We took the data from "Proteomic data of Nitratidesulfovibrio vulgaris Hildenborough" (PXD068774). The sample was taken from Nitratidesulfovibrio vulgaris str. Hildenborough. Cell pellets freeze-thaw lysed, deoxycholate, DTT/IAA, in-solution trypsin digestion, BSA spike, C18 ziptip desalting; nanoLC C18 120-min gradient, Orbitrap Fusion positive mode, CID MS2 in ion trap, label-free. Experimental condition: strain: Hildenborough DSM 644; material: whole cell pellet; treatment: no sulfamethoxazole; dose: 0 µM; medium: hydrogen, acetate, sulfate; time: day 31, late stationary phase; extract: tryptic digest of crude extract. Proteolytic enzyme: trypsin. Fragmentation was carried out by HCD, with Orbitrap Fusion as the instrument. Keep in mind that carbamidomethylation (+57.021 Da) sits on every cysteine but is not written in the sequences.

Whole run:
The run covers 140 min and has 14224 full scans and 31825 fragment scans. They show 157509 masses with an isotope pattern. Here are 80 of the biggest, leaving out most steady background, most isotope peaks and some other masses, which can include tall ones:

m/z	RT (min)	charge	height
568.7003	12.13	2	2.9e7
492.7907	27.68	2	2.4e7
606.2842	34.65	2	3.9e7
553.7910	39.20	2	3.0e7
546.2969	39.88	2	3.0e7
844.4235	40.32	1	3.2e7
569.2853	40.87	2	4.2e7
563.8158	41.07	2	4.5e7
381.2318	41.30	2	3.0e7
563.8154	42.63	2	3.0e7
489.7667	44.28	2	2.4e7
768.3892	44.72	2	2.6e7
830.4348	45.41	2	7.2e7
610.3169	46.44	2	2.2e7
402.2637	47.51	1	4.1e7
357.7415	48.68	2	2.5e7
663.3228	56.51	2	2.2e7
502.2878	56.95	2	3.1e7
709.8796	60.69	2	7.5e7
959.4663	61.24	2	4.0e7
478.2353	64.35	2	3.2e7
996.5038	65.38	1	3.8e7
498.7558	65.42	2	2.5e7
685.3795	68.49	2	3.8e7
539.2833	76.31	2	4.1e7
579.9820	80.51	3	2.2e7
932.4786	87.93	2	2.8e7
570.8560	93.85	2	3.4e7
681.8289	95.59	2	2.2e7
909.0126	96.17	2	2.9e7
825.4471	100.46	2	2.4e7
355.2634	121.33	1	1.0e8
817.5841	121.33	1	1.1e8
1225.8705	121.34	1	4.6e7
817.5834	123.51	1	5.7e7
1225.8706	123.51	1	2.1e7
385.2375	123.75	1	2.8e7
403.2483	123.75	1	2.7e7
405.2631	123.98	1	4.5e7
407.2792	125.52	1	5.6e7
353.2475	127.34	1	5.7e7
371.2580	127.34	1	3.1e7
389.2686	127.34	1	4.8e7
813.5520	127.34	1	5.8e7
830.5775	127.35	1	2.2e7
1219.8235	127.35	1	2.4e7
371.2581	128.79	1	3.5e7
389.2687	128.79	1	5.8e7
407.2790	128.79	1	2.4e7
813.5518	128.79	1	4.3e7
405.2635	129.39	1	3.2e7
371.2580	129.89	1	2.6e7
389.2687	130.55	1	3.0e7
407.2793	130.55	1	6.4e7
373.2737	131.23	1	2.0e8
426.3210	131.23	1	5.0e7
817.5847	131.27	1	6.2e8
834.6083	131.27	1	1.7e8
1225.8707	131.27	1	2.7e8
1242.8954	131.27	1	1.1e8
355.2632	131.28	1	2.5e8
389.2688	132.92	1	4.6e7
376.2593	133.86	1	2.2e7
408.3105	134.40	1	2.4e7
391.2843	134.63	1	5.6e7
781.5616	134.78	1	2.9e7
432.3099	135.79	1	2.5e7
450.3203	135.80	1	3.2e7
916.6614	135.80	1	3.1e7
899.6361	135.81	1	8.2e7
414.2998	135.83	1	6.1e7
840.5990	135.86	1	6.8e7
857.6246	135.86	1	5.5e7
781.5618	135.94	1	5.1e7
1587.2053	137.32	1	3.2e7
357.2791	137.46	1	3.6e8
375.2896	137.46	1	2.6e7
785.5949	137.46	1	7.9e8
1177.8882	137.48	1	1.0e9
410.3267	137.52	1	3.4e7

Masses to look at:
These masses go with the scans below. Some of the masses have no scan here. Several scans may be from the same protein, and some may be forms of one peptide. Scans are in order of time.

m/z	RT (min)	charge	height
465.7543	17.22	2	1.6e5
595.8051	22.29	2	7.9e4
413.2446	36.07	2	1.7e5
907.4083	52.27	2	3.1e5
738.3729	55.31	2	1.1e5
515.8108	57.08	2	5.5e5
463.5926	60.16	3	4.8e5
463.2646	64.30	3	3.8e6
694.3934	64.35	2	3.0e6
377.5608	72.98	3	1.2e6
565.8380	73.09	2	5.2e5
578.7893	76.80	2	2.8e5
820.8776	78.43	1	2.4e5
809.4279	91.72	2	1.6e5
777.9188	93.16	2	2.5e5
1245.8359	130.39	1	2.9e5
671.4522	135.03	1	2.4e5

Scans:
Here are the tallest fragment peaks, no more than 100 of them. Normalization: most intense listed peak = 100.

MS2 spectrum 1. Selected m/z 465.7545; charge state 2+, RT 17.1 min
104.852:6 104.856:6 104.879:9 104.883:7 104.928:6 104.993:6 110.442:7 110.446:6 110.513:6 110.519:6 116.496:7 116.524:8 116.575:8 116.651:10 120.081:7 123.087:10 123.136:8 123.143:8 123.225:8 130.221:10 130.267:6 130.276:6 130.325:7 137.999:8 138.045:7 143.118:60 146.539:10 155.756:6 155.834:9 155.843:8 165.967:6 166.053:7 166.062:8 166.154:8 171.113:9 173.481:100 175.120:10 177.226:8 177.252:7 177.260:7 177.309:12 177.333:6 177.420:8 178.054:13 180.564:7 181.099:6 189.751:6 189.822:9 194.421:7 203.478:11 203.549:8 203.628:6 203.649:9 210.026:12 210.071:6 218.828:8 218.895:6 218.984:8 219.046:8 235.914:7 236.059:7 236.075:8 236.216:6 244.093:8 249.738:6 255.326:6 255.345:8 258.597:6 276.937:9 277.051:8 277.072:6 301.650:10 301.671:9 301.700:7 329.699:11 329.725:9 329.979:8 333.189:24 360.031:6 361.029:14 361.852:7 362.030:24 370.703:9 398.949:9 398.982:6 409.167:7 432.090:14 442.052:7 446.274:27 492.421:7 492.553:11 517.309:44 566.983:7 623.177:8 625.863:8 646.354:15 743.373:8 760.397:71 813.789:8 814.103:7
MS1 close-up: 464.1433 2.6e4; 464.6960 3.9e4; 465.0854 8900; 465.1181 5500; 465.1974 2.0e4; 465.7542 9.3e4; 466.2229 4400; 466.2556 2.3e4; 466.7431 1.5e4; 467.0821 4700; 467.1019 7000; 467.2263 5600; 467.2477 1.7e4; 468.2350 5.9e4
Ranked matches:
1. AVNEAIASR (confidence 99%)
Source protein: isocitrate dehydrogenase (NADP(+)) (icd, Q72EU1)
Peak identities: y_1 (175.120); y_3 (333.189); y_4 (446.274); y_5 (517.309); y_6 (646.354); y_7 (760.397); b_2 (171.113); y_7-NH3 (743.373); a_2 (143.118)

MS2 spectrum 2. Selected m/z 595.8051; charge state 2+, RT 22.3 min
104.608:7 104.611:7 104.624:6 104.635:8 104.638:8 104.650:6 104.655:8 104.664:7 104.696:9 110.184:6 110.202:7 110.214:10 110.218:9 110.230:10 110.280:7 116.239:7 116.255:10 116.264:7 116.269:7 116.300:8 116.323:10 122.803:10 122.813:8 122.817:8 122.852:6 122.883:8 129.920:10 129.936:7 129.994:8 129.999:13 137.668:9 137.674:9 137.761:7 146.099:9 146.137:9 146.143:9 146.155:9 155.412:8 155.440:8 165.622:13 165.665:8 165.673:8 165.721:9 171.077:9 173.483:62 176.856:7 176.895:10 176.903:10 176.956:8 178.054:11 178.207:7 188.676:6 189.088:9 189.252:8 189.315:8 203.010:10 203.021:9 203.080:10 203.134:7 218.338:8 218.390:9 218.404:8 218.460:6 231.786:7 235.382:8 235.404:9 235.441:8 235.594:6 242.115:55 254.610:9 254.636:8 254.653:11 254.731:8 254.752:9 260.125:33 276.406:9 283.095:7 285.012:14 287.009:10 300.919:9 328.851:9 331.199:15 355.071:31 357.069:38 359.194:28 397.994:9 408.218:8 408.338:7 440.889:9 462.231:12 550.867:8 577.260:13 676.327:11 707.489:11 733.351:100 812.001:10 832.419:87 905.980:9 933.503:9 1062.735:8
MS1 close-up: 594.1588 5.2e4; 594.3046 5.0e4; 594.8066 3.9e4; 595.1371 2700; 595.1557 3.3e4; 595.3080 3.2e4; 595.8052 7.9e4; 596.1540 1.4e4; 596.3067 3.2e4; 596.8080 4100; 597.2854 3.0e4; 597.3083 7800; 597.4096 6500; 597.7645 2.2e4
Ranked matches:
1. STAVVGVDAESR (confidence 99%)
Source protein: Amine oxidase, flavin-containing (DVU_0295, Q72FB9)
Peak identities: y_4 (462.231); y_5 (577.260); y_6 (676.327); y_7 (733.351); y_8 (832.419); b_2 (189.088); b_3 (260.125); b_4 (359.194); b_2-H2O (171.077); b_3-H2O (242.115); a_4 (331.199)

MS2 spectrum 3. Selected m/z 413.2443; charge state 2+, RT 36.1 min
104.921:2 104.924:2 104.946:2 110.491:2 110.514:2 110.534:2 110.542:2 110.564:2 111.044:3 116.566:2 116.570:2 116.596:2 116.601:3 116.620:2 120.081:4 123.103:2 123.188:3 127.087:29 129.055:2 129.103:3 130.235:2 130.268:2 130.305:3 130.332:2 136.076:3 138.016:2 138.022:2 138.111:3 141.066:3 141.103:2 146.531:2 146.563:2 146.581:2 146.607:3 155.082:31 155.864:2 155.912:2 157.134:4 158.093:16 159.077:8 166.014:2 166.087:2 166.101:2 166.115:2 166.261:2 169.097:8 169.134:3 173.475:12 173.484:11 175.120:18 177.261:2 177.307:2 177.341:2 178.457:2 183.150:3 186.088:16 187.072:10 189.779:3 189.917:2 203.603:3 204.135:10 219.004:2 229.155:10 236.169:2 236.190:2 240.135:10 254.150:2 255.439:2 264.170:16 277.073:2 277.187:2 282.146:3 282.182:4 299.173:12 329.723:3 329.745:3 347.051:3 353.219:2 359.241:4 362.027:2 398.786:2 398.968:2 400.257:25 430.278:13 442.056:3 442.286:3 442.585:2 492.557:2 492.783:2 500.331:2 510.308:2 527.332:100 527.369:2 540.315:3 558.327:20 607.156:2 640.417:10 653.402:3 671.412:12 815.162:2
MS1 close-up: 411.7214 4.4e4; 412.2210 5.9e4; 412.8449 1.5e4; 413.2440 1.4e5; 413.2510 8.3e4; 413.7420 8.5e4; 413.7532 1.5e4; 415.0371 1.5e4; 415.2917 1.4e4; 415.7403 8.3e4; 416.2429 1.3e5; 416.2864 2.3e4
Ranked matches:
1. GPLGTPVGK (confidence 95%)
Source protein: isocitrate dehydrogenase (NADP(+)) (icd, Q72EU1)
Peak identities: y_2 (204.135); y_4 (400.257); y_6 (558.327); y_7 (671.412); b_2 (155.082); y_1-H2O (129.103); y_6-H2O (540.315); y_7-H2O (653.402); a_2 (127.087); PVG internal (254.150)
Looks chimeric with: NALPALAR (2+), giving y_1 (175.120); b_2 (186.088); b_3 (299.173); y_3 (359.241); y_4 (430.278); y_5 (527.332); y_6 (640.417)

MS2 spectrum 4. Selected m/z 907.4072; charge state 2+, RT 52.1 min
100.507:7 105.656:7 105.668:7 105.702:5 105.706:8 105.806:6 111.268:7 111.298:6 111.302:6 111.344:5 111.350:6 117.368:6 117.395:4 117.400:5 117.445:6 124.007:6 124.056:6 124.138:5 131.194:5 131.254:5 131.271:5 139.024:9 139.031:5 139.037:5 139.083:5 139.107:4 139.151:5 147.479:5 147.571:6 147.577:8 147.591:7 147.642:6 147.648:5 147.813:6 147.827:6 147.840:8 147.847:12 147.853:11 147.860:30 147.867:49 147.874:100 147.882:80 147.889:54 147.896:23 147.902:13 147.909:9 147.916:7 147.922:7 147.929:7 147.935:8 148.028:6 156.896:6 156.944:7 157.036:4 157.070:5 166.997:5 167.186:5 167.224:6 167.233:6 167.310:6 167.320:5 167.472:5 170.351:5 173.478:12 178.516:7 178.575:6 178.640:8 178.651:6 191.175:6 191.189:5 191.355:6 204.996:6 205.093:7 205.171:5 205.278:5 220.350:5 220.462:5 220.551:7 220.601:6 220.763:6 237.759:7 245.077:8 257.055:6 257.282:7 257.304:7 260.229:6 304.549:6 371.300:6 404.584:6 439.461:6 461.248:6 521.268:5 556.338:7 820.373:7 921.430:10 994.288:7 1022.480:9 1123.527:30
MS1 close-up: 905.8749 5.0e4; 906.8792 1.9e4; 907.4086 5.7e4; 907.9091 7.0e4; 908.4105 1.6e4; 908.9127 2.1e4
Ranked matches:
1. DEFADLTTTETEGTAGR (confidence 90%)
Source protein: isocitrate dehydrogenase (NADP(+)) (icd, Q72EU1)
Peak identities: y_5 (461.248); y_9 (921.430); y_10 (1022.480); y_11 (1123.527); b_2 (245.077)

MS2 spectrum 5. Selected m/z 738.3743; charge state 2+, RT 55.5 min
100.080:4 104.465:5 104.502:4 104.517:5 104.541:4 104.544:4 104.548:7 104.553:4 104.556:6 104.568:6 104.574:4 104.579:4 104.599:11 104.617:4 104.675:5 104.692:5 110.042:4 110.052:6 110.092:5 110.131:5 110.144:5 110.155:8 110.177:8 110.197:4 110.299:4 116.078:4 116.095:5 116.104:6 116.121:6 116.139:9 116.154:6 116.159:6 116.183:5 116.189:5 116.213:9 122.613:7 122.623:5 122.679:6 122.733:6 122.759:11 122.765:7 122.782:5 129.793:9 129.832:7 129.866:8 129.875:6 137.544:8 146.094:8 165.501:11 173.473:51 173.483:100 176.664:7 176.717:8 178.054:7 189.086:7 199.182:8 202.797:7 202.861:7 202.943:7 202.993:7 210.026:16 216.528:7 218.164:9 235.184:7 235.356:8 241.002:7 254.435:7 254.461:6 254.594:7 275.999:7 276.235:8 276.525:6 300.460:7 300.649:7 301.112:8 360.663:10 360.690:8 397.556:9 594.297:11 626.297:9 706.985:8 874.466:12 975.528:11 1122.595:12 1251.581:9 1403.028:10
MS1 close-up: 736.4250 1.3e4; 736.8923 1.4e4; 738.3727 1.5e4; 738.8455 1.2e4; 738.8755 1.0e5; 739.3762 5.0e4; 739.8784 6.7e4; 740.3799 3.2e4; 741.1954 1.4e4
Ranked matches: unidentified

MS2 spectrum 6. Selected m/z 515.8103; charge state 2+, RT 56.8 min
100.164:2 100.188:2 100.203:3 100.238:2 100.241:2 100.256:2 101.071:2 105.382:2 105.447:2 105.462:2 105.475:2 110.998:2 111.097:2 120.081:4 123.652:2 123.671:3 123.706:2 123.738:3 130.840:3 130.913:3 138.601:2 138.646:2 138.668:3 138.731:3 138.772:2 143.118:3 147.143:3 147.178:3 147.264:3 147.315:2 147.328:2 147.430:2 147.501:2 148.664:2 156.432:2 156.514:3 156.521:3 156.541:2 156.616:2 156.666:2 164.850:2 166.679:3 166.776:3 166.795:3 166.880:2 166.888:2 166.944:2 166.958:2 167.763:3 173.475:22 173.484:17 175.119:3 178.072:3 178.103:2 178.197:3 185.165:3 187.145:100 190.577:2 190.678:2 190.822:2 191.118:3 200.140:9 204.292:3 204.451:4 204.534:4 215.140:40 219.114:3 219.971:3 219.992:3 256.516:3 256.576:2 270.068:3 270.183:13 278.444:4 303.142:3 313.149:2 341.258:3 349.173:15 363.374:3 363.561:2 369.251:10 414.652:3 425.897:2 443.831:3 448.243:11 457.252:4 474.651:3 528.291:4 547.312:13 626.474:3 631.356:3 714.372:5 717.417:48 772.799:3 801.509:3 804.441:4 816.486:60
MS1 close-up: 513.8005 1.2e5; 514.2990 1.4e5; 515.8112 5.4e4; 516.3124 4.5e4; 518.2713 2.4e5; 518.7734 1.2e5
Ranked matches:
1. TLVGIVVSDK (confidence 98%)
Source protein: Small ribosomal subunit protein uS17 (rpsQ, Q72CH1)
Peak identities: y_3 (349.173); y_4 (448.243); y_5 (547.312); y_7 (717.417); y_8 (816.486); b_2 (215.140); a_2 (187.145); LVG internal (270.183); VGIV internal (369.251)

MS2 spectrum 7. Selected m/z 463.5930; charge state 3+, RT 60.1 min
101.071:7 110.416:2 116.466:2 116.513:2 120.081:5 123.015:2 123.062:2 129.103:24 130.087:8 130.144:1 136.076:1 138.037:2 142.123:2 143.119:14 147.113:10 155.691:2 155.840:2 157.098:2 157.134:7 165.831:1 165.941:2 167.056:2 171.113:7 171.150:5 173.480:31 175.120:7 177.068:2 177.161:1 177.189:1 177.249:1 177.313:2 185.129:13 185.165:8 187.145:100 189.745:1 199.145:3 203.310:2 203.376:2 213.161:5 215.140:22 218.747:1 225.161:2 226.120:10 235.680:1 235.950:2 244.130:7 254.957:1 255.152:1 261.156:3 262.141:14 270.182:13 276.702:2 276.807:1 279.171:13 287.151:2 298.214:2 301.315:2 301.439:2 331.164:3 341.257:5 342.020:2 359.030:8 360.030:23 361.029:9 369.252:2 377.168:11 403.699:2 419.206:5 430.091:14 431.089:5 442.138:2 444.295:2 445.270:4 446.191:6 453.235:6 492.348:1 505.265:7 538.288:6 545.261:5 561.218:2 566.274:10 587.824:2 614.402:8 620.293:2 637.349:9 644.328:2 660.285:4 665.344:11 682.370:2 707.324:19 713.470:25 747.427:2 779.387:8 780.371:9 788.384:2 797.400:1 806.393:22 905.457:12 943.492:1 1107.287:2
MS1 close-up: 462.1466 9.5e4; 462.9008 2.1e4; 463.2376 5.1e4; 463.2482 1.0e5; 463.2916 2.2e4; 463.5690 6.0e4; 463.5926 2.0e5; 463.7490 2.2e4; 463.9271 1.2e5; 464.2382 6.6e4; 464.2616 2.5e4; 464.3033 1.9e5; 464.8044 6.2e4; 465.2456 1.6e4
Compared with scan 6, this peptide measures about 358.15 Da heavier. Recurring here: that scan's b_2. Moved by the same mass: scan 6's y_3 to 707.324 (y_6 here), y_4 to 806.393 (y_7 here), y_5 to 905.457 (y_8 here).
Ranked matches:
1. TLVGIVVSDKN(deam)DK (confidence 99%)
Source protein: Small ribosomal subunit protein uS17 (rpsQ, Q72CH1)
Peak identities: y_1 (147.113); y_2 (262.141); y_3 (377.168); y_4 (505.265); y_5 (620.293); y_6 (707.324); y_7 (806.393); y_7(2+) (403.699); y_8 (905.457); y_8(2+) (453.235); y_10(2+) (538.288); y_11(2+) (587.824); b_2 (215.140); y_1-H2O (129.103); y_1-NH3 (130.087); y_2-H2O (244.130); y_2-NH3(2+) (123.062); y_7-H2O (788.384); a_2 (187.145); LVG internal (270.182); SDK internal (331.164); VGIV internal (369.252); SDKN(deam) internal (446.191)

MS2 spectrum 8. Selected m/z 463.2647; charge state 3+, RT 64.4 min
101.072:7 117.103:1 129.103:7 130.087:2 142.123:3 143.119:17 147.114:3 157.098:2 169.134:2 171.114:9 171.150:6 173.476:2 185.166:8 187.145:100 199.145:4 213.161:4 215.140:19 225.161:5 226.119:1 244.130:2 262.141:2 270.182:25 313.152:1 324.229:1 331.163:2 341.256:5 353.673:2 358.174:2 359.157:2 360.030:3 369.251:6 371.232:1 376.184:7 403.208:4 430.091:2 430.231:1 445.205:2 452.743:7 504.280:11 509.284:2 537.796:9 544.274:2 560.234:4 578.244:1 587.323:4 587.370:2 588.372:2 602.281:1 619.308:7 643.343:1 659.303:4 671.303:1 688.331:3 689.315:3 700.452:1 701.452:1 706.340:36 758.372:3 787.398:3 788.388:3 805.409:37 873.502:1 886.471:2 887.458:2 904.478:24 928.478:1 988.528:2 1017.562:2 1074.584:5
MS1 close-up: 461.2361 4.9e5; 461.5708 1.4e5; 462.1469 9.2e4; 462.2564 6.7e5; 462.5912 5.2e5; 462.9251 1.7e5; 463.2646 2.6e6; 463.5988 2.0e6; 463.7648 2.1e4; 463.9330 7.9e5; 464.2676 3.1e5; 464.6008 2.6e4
Compared with scan 7, the neutral mass is about 0.98 Da lighter. The peaks in common include scan 7's b_2, y_1 and y_2. Shifted by that mass: scan 7's y_3 to 376.184, y_4 to 504.280, y_5 to 619.308, y_6 to 706.340, y_7 to 805.409.
Ranked matches:
1. TLVGIVVSDKNDK (confidence 99%)
Source protein: Small ribosomal subunit protein uS17 (rpsQ, Q72CH1)
Peak identities: y_1 (147.114); y_2 (262.141); y_3 (376.184); y_4 (504.280); y_5 (619.308); y_6 (706.340); y_6(2+) (353.673); y_7 (805.409); y_7(2+) (403.208); y_8 (904.478); y_8(2+) (452.743); y_9 (1017.562); y_9(2+) (509.284); y_10 (1074.584); y_10(2+) (537.796); b_2 (215.140); b_4 (371.232); y_1-H2O (129.103); y_1-NH3 (130.087); y_2-H2O (244.130); y_3-H2O (358.174); y_3-NH3 (359.157); y_5-NH3 (602.281); y_6-H2O (688.331); y_6-NH3 (689.315); y_7-H2O (787.398); y_7-NH3 (788.388); y_8-H2O (886.471); y_8-NH3 (887.458); a_2 (187.145); GI-CO internal (143.119); VG internal (157.098); GI internal (171.114); VV-CO internal (171.150); LV-CO internal (185.166); VV internal (199.145); LV internal (213.161); LVG internal (270.182); SDK-H2O internal (313.152); SDK internal (331.163); VGIV internal (369.251); VSDK internal (430.231); SDKN internal (445.205)

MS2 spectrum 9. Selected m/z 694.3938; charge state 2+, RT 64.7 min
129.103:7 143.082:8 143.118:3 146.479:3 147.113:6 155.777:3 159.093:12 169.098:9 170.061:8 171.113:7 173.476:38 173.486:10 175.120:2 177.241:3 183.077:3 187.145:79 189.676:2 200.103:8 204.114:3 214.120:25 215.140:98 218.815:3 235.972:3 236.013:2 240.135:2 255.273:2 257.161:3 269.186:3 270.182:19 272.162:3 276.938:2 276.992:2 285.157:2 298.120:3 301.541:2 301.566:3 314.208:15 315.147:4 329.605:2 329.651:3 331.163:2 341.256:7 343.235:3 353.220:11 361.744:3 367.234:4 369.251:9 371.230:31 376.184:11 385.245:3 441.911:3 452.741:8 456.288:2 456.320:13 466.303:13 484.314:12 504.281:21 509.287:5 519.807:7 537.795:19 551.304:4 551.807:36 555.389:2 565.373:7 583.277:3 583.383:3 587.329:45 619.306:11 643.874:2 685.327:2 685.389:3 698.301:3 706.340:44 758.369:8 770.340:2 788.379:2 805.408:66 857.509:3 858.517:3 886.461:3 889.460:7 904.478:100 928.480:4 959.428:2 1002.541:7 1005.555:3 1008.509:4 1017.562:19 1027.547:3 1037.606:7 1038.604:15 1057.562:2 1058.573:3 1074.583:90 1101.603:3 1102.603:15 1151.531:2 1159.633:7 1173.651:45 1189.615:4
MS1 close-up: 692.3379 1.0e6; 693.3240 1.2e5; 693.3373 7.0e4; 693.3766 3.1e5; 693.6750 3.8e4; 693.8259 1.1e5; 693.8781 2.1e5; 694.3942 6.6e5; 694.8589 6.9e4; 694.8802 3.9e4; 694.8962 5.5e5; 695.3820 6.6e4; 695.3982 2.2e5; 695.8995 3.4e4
The same neutral mass as scan 8, in a different charge state and at about the same time. The peaks in common include scan 8's y_6, y_7, y_8, y_8(2+), y_9, y_9(2+), y_10 and y_10(2+).
Ranked matches:
1. TLVGIVVSDKNDK (confidence 99%)
Source protein: Small ribosomal subunit protein uS17 (rpsQ, Q72CH1)
Peak identities: y_1 (147.113); y_3 (376.184); y_4 (504.281); y_5 (619.306); y_6 (706.340); y_7 (805.408); y_8 (904.478); y_8(2+) (452.741); y_9 (1017.562); y_9(2+) (509.287); y_10 (1074.583); y_10(2+) (537.795); y_11 (1173.651); y_11(2+) (587.329); y_12(2+) (643.874); b_2 (215.140); b_3 (314.208); b_4 (371.230); b_5 (484.314); b_6 (583.383); y_1-H2O (129.103); y_7-NH3 (788.379); y_8-H2O (886.461); y_10-NH3 (1057.562); b_4-H2O (353.220); b_5-H2O (466.303); b_6-H2O (565.373); a_2 (187.145); a_4 (343.235); a_5 (456.320); a_6 (555.389); prec-H2O(2+) (685.389); GI-CO internal (143.118); GI internal (171.113); LVG internal (270.182); SDK internal (331.163); VGIV internal (369.251)
Looks chimeric with: AAAAPM(ox)EEVIVLR (2+), giving b_2 (143.082); y_1 (175.120); b_3 (214.120); b_4 (285.157); y_7 (857.509); y_9 (1101.603)

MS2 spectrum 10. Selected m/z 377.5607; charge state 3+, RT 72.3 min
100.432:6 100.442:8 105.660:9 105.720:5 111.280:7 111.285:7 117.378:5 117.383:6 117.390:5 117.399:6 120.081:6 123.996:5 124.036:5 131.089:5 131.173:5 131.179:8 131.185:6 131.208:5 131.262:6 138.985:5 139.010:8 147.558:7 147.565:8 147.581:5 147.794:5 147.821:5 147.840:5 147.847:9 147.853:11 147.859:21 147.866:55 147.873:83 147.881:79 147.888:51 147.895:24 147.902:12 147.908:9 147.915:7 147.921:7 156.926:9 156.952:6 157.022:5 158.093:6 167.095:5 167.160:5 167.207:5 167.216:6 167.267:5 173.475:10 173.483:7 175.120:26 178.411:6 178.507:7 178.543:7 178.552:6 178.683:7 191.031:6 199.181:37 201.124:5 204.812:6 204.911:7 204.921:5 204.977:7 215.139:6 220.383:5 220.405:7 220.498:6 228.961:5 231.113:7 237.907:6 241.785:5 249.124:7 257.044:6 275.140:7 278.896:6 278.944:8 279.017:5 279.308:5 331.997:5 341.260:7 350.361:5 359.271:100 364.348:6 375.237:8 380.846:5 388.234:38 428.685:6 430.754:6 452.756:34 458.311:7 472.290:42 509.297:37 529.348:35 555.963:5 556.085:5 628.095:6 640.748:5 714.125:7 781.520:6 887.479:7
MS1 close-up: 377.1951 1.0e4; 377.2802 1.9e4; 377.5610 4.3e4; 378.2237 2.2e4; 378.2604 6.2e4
Ranked matches:
1. IIEFRPLSR (confidence 99%)
Source protein: Small ribosomal subunit protein uS17 (rpsQ, Q72CH1)
Peak identities: y_1 (175.120); y_3 (375.237); y_4 (472.290); y_6(2+) (388.234); y_7(2+) (452.756); y_8(2+) (509.297); y_1-NH3 (158.093); y_7-NH3 (887.479); a_2 (199.181); imm. F (120.081)

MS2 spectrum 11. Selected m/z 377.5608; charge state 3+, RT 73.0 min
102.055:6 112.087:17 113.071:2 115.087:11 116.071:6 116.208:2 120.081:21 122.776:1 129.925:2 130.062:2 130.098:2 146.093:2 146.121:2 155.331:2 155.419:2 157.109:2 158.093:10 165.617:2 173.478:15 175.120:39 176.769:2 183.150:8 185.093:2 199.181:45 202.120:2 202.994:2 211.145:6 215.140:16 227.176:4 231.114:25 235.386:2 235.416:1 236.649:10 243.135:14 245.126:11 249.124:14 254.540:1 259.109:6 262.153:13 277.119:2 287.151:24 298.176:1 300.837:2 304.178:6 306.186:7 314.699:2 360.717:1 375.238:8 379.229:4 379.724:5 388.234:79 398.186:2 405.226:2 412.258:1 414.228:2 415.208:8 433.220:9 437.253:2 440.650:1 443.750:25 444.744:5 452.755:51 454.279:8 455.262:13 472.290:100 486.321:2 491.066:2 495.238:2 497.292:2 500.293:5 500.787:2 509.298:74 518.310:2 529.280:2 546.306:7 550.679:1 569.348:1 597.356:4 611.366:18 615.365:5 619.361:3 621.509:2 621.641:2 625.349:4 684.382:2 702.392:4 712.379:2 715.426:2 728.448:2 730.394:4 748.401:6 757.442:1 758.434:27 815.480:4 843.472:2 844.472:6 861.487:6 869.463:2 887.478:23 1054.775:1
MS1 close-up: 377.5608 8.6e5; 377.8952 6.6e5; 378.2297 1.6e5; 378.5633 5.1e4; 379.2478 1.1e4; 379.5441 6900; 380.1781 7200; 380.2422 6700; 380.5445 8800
The same precursor as scan 10. Recurring here: that scan's y_1, y_3, y_4, y_6(2+), y_7(2+) and y_8(2+).
Ranked matches:
1. IIEFRPLSR (confidence 99%)
Source protein: Small ribosomal subunit protein uS17 (rpsQ, Q72CH1)
Peak identities: y_1 (175.120); y_2 (262.153); y_3 (375.238); y_4 (472.290); y_4(2+) (236.649); y_5(2+) (314.699); y_6(2+) (388.234); y_7(2+) (452.755); y_8(2+) (509.298); b_2 (227.176); y_1-H2O (157.109); y_1-NH3 (158.093); y_2-NH3 (245.126); y_4-H2O (454.279); y_4-NH3 (455.262); y_5-NH3 (611.366); y_5-NH3(2+) (306.186); y_6-H2O (757.442); y_6-NH3 (758.434); y_6-H2O(2+) (379.229); y_6-NH3(2+) (379.724); y_7-NH3 (887.478); y_7-H2O(2+) (443.750); y_8-H2O(2+) (500.293); y_8-NH3(2+) (500.787); a_2 (199.181); PL-CO internal (183.150); PL internal (211.145); IE-CO internal (215.140); IE internal (243.135); EF-CO internal (249.124); EF-H2O internal (259.109); EF internal (277.119); PLS internal (298.176); FR internal (304.178); EFR-H2O internal (415.208); EFR internal (433.220); IEFR internal (546.306); imm. E (102.055); imm. R-NH3 (112.087); imm. F (120.081)

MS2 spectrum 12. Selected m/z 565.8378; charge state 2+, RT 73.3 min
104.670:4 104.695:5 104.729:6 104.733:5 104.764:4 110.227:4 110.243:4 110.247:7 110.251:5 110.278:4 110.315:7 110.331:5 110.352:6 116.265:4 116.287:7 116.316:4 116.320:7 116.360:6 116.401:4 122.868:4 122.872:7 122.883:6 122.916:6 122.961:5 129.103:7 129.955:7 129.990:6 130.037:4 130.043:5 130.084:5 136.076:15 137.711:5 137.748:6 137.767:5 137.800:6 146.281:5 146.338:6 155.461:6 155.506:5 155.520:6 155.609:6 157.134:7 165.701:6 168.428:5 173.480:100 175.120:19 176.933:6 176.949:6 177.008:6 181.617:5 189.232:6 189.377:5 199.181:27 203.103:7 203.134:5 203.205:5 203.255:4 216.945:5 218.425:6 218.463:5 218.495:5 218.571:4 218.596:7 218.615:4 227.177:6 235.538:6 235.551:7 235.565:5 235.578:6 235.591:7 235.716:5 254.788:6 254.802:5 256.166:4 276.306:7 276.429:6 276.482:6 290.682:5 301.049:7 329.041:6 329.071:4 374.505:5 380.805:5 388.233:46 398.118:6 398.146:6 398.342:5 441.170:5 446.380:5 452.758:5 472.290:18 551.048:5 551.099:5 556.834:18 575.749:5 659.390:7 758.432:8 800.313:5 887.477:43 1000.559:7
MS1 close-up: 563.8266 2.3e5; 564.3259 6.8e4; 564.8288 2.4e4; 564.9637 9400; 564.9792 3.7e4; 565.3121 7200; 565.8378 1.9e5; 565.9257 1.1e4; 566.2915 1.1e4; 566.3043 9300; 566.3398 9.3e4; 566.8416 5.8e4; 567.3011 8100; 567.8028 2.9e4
The same neutral mass as scan 11, in a different charge state and at about the same time. Shared peaks include that scan's b_2, y_1, y_4, y_6(2+) and y_7(2+).
Ranked matches:
1. IIEFRPLSR (confidence 95%)
Source protein: Small ribosomal subunit protein uS17 (rpsQ, Q72CH1)
Peak identities: y_1 (175.120); y_4 (472.290); y_6(2+) (388.233); y_7(2+) (452.758); b_2 (227.177); b_5 (659.390); y_6-NH3 (758.432); y_7-NH3 (887.477); y_8-NH3 (1000.559); a_2 (199.181); prec-H2O(2+) (556.834)

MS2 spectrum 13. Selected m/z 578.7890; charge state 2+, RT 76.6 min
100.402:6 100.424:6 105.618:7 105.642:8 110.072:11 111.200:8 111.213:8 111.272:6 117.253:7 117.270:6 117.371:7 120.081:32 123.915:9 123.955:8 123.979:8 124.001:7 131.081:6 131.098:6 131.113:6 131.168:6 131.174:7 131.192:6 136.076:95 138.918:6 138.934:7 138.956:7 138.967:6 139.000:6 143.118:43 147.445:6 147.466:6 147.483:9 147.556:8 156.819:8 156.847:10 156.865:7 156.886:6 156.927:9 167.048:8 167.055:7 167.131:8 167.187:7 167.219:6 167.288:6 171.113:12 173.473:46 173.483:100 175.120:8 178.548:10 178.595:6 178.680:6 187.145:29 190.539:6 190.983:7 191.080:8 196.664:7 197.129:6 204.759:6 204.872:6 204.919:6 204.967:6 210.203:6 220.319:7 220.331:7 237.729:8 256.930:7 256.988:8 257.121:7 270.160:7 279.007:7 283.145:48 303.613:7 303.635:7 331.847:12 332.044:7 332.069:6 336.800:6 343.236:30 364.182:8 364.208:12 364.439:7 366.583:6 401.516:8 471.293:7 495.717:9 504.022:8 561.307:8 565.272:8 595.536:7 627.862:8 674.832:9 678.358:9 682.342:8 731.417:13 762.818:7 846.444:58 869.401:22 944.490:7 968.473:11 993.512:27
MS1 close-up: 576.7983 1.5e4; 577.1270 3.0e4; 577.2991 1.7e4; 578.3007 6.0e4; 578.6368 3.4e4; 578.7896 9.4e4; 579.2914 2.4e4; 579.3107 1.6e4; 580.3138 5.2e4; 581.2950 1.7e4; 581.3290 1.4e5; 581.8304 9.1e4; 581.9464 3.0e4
Ranked matches:
1. YFDGIMSPVK (confidence 99%)
Source protein: isocitrate dehydrogenase (NADP(+)) (icd, Q72EU1)
Peak identities: y_3 (343.236); y_5 (561.307); y_7 (731.417); y_8 (846.444); y_9 (993.512); a_2 (283.145); imm. F (120.081); imm. Y (136.076)

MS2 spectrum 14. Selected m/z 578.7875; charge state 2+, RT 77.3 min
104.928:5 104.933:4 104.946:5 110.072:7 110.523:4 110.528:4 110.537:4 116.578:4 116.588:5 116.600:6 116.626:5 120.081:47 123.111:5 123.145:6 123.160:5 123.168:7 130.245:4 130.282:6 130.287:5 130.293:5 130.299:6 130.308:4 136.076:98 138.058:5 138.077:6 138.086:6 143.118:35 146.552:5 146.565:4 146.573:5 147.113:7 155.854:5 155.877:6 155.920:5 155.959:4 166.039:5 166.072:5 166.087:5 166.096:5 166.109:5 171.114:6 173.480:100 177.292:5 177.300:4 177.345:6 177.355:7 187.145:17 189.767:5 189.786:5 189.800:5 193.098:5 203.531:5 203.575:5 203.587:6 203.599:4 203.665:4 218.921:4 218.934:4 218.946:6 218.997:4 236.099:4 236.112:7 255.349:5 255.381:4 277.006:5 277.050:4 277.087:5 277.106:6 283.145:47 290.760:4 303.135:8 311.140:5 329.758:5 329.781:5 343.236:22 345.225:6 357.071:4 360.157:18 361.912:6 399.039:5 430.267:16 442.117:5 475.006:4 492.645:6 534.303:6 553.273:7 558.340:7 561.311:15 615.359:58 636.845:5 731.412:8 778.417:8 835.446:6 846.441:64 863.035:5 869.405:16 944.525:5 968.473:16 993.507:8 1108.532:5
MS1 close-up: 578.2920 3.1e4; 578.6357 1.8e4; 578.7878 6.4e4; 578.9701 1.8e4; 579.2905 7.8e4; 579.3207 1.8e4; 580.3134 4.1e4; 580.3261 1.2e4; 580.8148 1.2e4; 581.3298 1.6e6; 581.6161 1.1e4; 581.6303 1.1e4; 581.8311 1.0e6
Same precursor as scan 13. The peaks in common include that scan's y_3, y_5, y_7, y_8 and y_9.
Ranked matches:
1. YFDGIMSPVK (confidence 99%)
Source protein: isocitrate dehydrogenase (NADP(+)) (icd, Q72EU1)
Peak identities: y_1 (147.113); y_3 (343.236); y_4 (430.267); y_5 (561.311); y_7 (731.412); y_8 (846.441); y_9 (993.507); b_2 (311.140); a_2 (283.145); imm. F (120.081); imm. Y (136.076)

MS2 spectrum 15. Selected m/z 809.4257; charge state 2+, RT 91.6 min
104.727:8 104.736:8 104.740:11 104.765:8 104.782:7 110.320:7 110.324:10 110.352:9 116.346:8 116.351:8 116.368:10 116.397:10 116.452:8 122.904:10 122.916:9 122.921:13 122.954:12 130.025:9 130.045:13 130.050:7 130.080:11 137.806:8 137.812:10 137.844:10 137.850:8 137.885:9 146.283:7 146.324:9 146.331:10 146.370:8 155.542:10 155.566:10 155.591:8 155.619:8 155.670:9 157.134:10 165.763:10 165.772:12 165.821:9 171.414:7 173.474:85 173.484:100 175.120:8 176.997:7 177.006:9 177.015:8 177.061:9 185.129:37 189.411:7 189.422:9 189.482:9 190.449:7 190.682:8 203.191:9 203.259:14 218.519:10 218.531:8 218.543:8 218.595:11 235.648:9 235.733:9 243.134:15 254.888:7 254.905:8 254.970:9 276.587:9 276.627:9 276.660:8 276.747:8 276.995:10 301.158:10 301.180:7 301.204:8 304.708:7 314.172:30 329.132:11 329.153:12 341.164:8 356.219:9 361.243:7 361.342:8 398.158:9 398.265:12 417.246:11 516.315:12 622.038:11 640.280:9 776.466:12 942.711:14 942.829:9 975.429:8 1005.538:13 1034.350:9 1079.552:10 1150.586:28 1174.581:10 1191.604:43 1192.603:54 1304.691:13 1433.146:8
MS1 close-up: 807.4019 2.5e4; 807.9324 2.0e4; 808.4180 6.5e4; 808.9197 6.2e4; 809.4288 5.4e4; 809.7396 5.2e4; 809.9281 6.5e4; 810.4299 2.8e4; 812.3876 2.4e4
Ranked matches:
1. LAELGENDFLVLER (confidence 99%)
Source protein: Amine oxidase, flavin-containing (DVU_0295, Q72FB9)
Peak identities: y_1 (175.120); y_3 (417.246); y_4 (516.315); y_6 (776.466); y_8 (1005.538); y_10 (1191.604); y_11 (1304.691); b_2 (185.129); b_3 (314.172); y_10-NH3 (1174.581); a_2 (157.134); y_10 13C (1192.603)

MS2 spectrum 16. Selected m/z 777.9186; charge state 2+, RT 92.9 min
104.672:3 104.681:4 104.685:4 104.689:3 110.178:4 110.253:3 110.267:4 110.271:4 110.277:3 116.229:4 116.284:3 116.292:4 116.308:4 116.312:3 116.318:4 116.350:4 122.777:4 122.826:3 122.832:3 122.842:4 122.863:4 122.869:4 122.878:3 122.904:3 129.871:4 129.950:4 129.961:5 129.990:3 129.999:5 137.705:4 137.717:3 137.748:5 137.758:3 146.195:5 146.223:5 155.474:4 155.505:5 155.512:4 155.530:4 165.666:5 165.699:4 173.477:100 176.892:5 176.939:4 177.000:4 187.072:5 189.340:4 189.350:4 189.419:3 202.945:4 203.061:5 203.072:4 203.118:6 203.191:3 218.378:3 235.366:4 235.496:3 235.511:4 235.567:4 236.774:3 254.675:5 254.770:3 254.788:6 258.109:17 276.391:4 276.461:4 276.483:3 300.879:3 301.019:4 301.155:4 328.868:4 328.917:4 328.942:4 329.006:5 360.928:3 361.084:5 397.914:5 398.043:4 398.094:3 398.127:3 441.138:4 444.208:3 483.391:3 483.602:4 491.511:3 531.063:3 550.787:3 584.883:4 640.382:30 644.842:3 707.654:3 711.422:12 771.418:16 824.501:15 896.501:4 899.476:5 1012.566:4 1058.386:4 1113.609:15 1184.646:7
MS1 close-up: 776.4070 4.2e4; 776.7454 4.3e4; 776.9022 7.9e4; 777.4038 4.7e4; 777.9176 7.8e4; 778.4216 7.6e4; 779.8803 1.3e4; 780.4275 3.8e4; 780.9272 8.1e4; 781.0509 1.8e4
Ranked matches:
1. DAALATLQPWLEAR (confidence 90%)
Source protein: Amine oxidase, flavin-containing (DVU_0295, Q72FB9)
Peak identities: y_6 (771.418); y_7 (899.476); y_8 (1012.566); y_9 (1113.609); y_10 (1184.646); b_2 (187.072); b_3 (258.109)

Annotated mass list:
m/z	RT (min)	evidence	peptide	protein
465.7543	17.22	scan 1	AVNEAIASR	icd
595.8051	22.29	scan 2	STAVVGVDAESR	Amine oxidase, flavin-containing (Q72FB9)
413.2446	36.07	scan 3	GPLGTPVGK	icd
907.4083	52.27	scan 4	DEFADLTTTETEGTAGR	icd
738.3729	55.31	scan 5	unlabelled	-
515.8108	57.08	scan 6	TLVGIVVSDK	rpsQ
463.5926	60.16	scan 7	TLVGIVVSDKN(deam)DK	rpsQ
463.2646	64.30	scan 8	TLVGIVVSDKNDK	rpsQ
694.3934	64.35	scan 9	TLVGIVVSDKNDK	rpsQ
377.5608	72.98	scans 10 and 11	IIEFRPLSR	rpsQ
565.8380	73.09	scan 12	IIEFRPLSR	rpsQ
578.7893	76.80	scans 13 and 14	YFDGIMSPVK	icd
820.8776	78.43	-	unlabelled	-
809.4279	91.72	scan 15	LAELGENDFLVLER	Amine oxidase, flavin-containing (Q72FB9)
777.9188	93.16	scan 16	DAALATLQPWLEAR	Amine oxidase, flavin-containing (Q72FB9)
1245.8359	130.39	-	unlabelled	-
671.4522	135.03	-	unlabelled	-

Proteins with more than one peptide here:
- Scans 1, 3, 4, 13 and 14: 4 peptides of isocitrate dehydrogenase (NADP(+)) (icd, Q72EU1). These scans cover residues 75-83, 107-116, 222-238 and 343-351 of its 380 residues.
- Scans 2, 15 and 16: 3 peptides of Amine oxidase, flavin-containing (DVU_0295, Q72FB9). These scans cover residues 21-34, 225-236 and 393-406 of its 449 residues.
- Scans 6, 7, 8, 9, 10, 11 and 12: 3 peptides of Small ribosomal subunit protein uS17 (rpsQ, Q72CH1). These scans cover residues 12-24 and 66-74 of its 88 residues.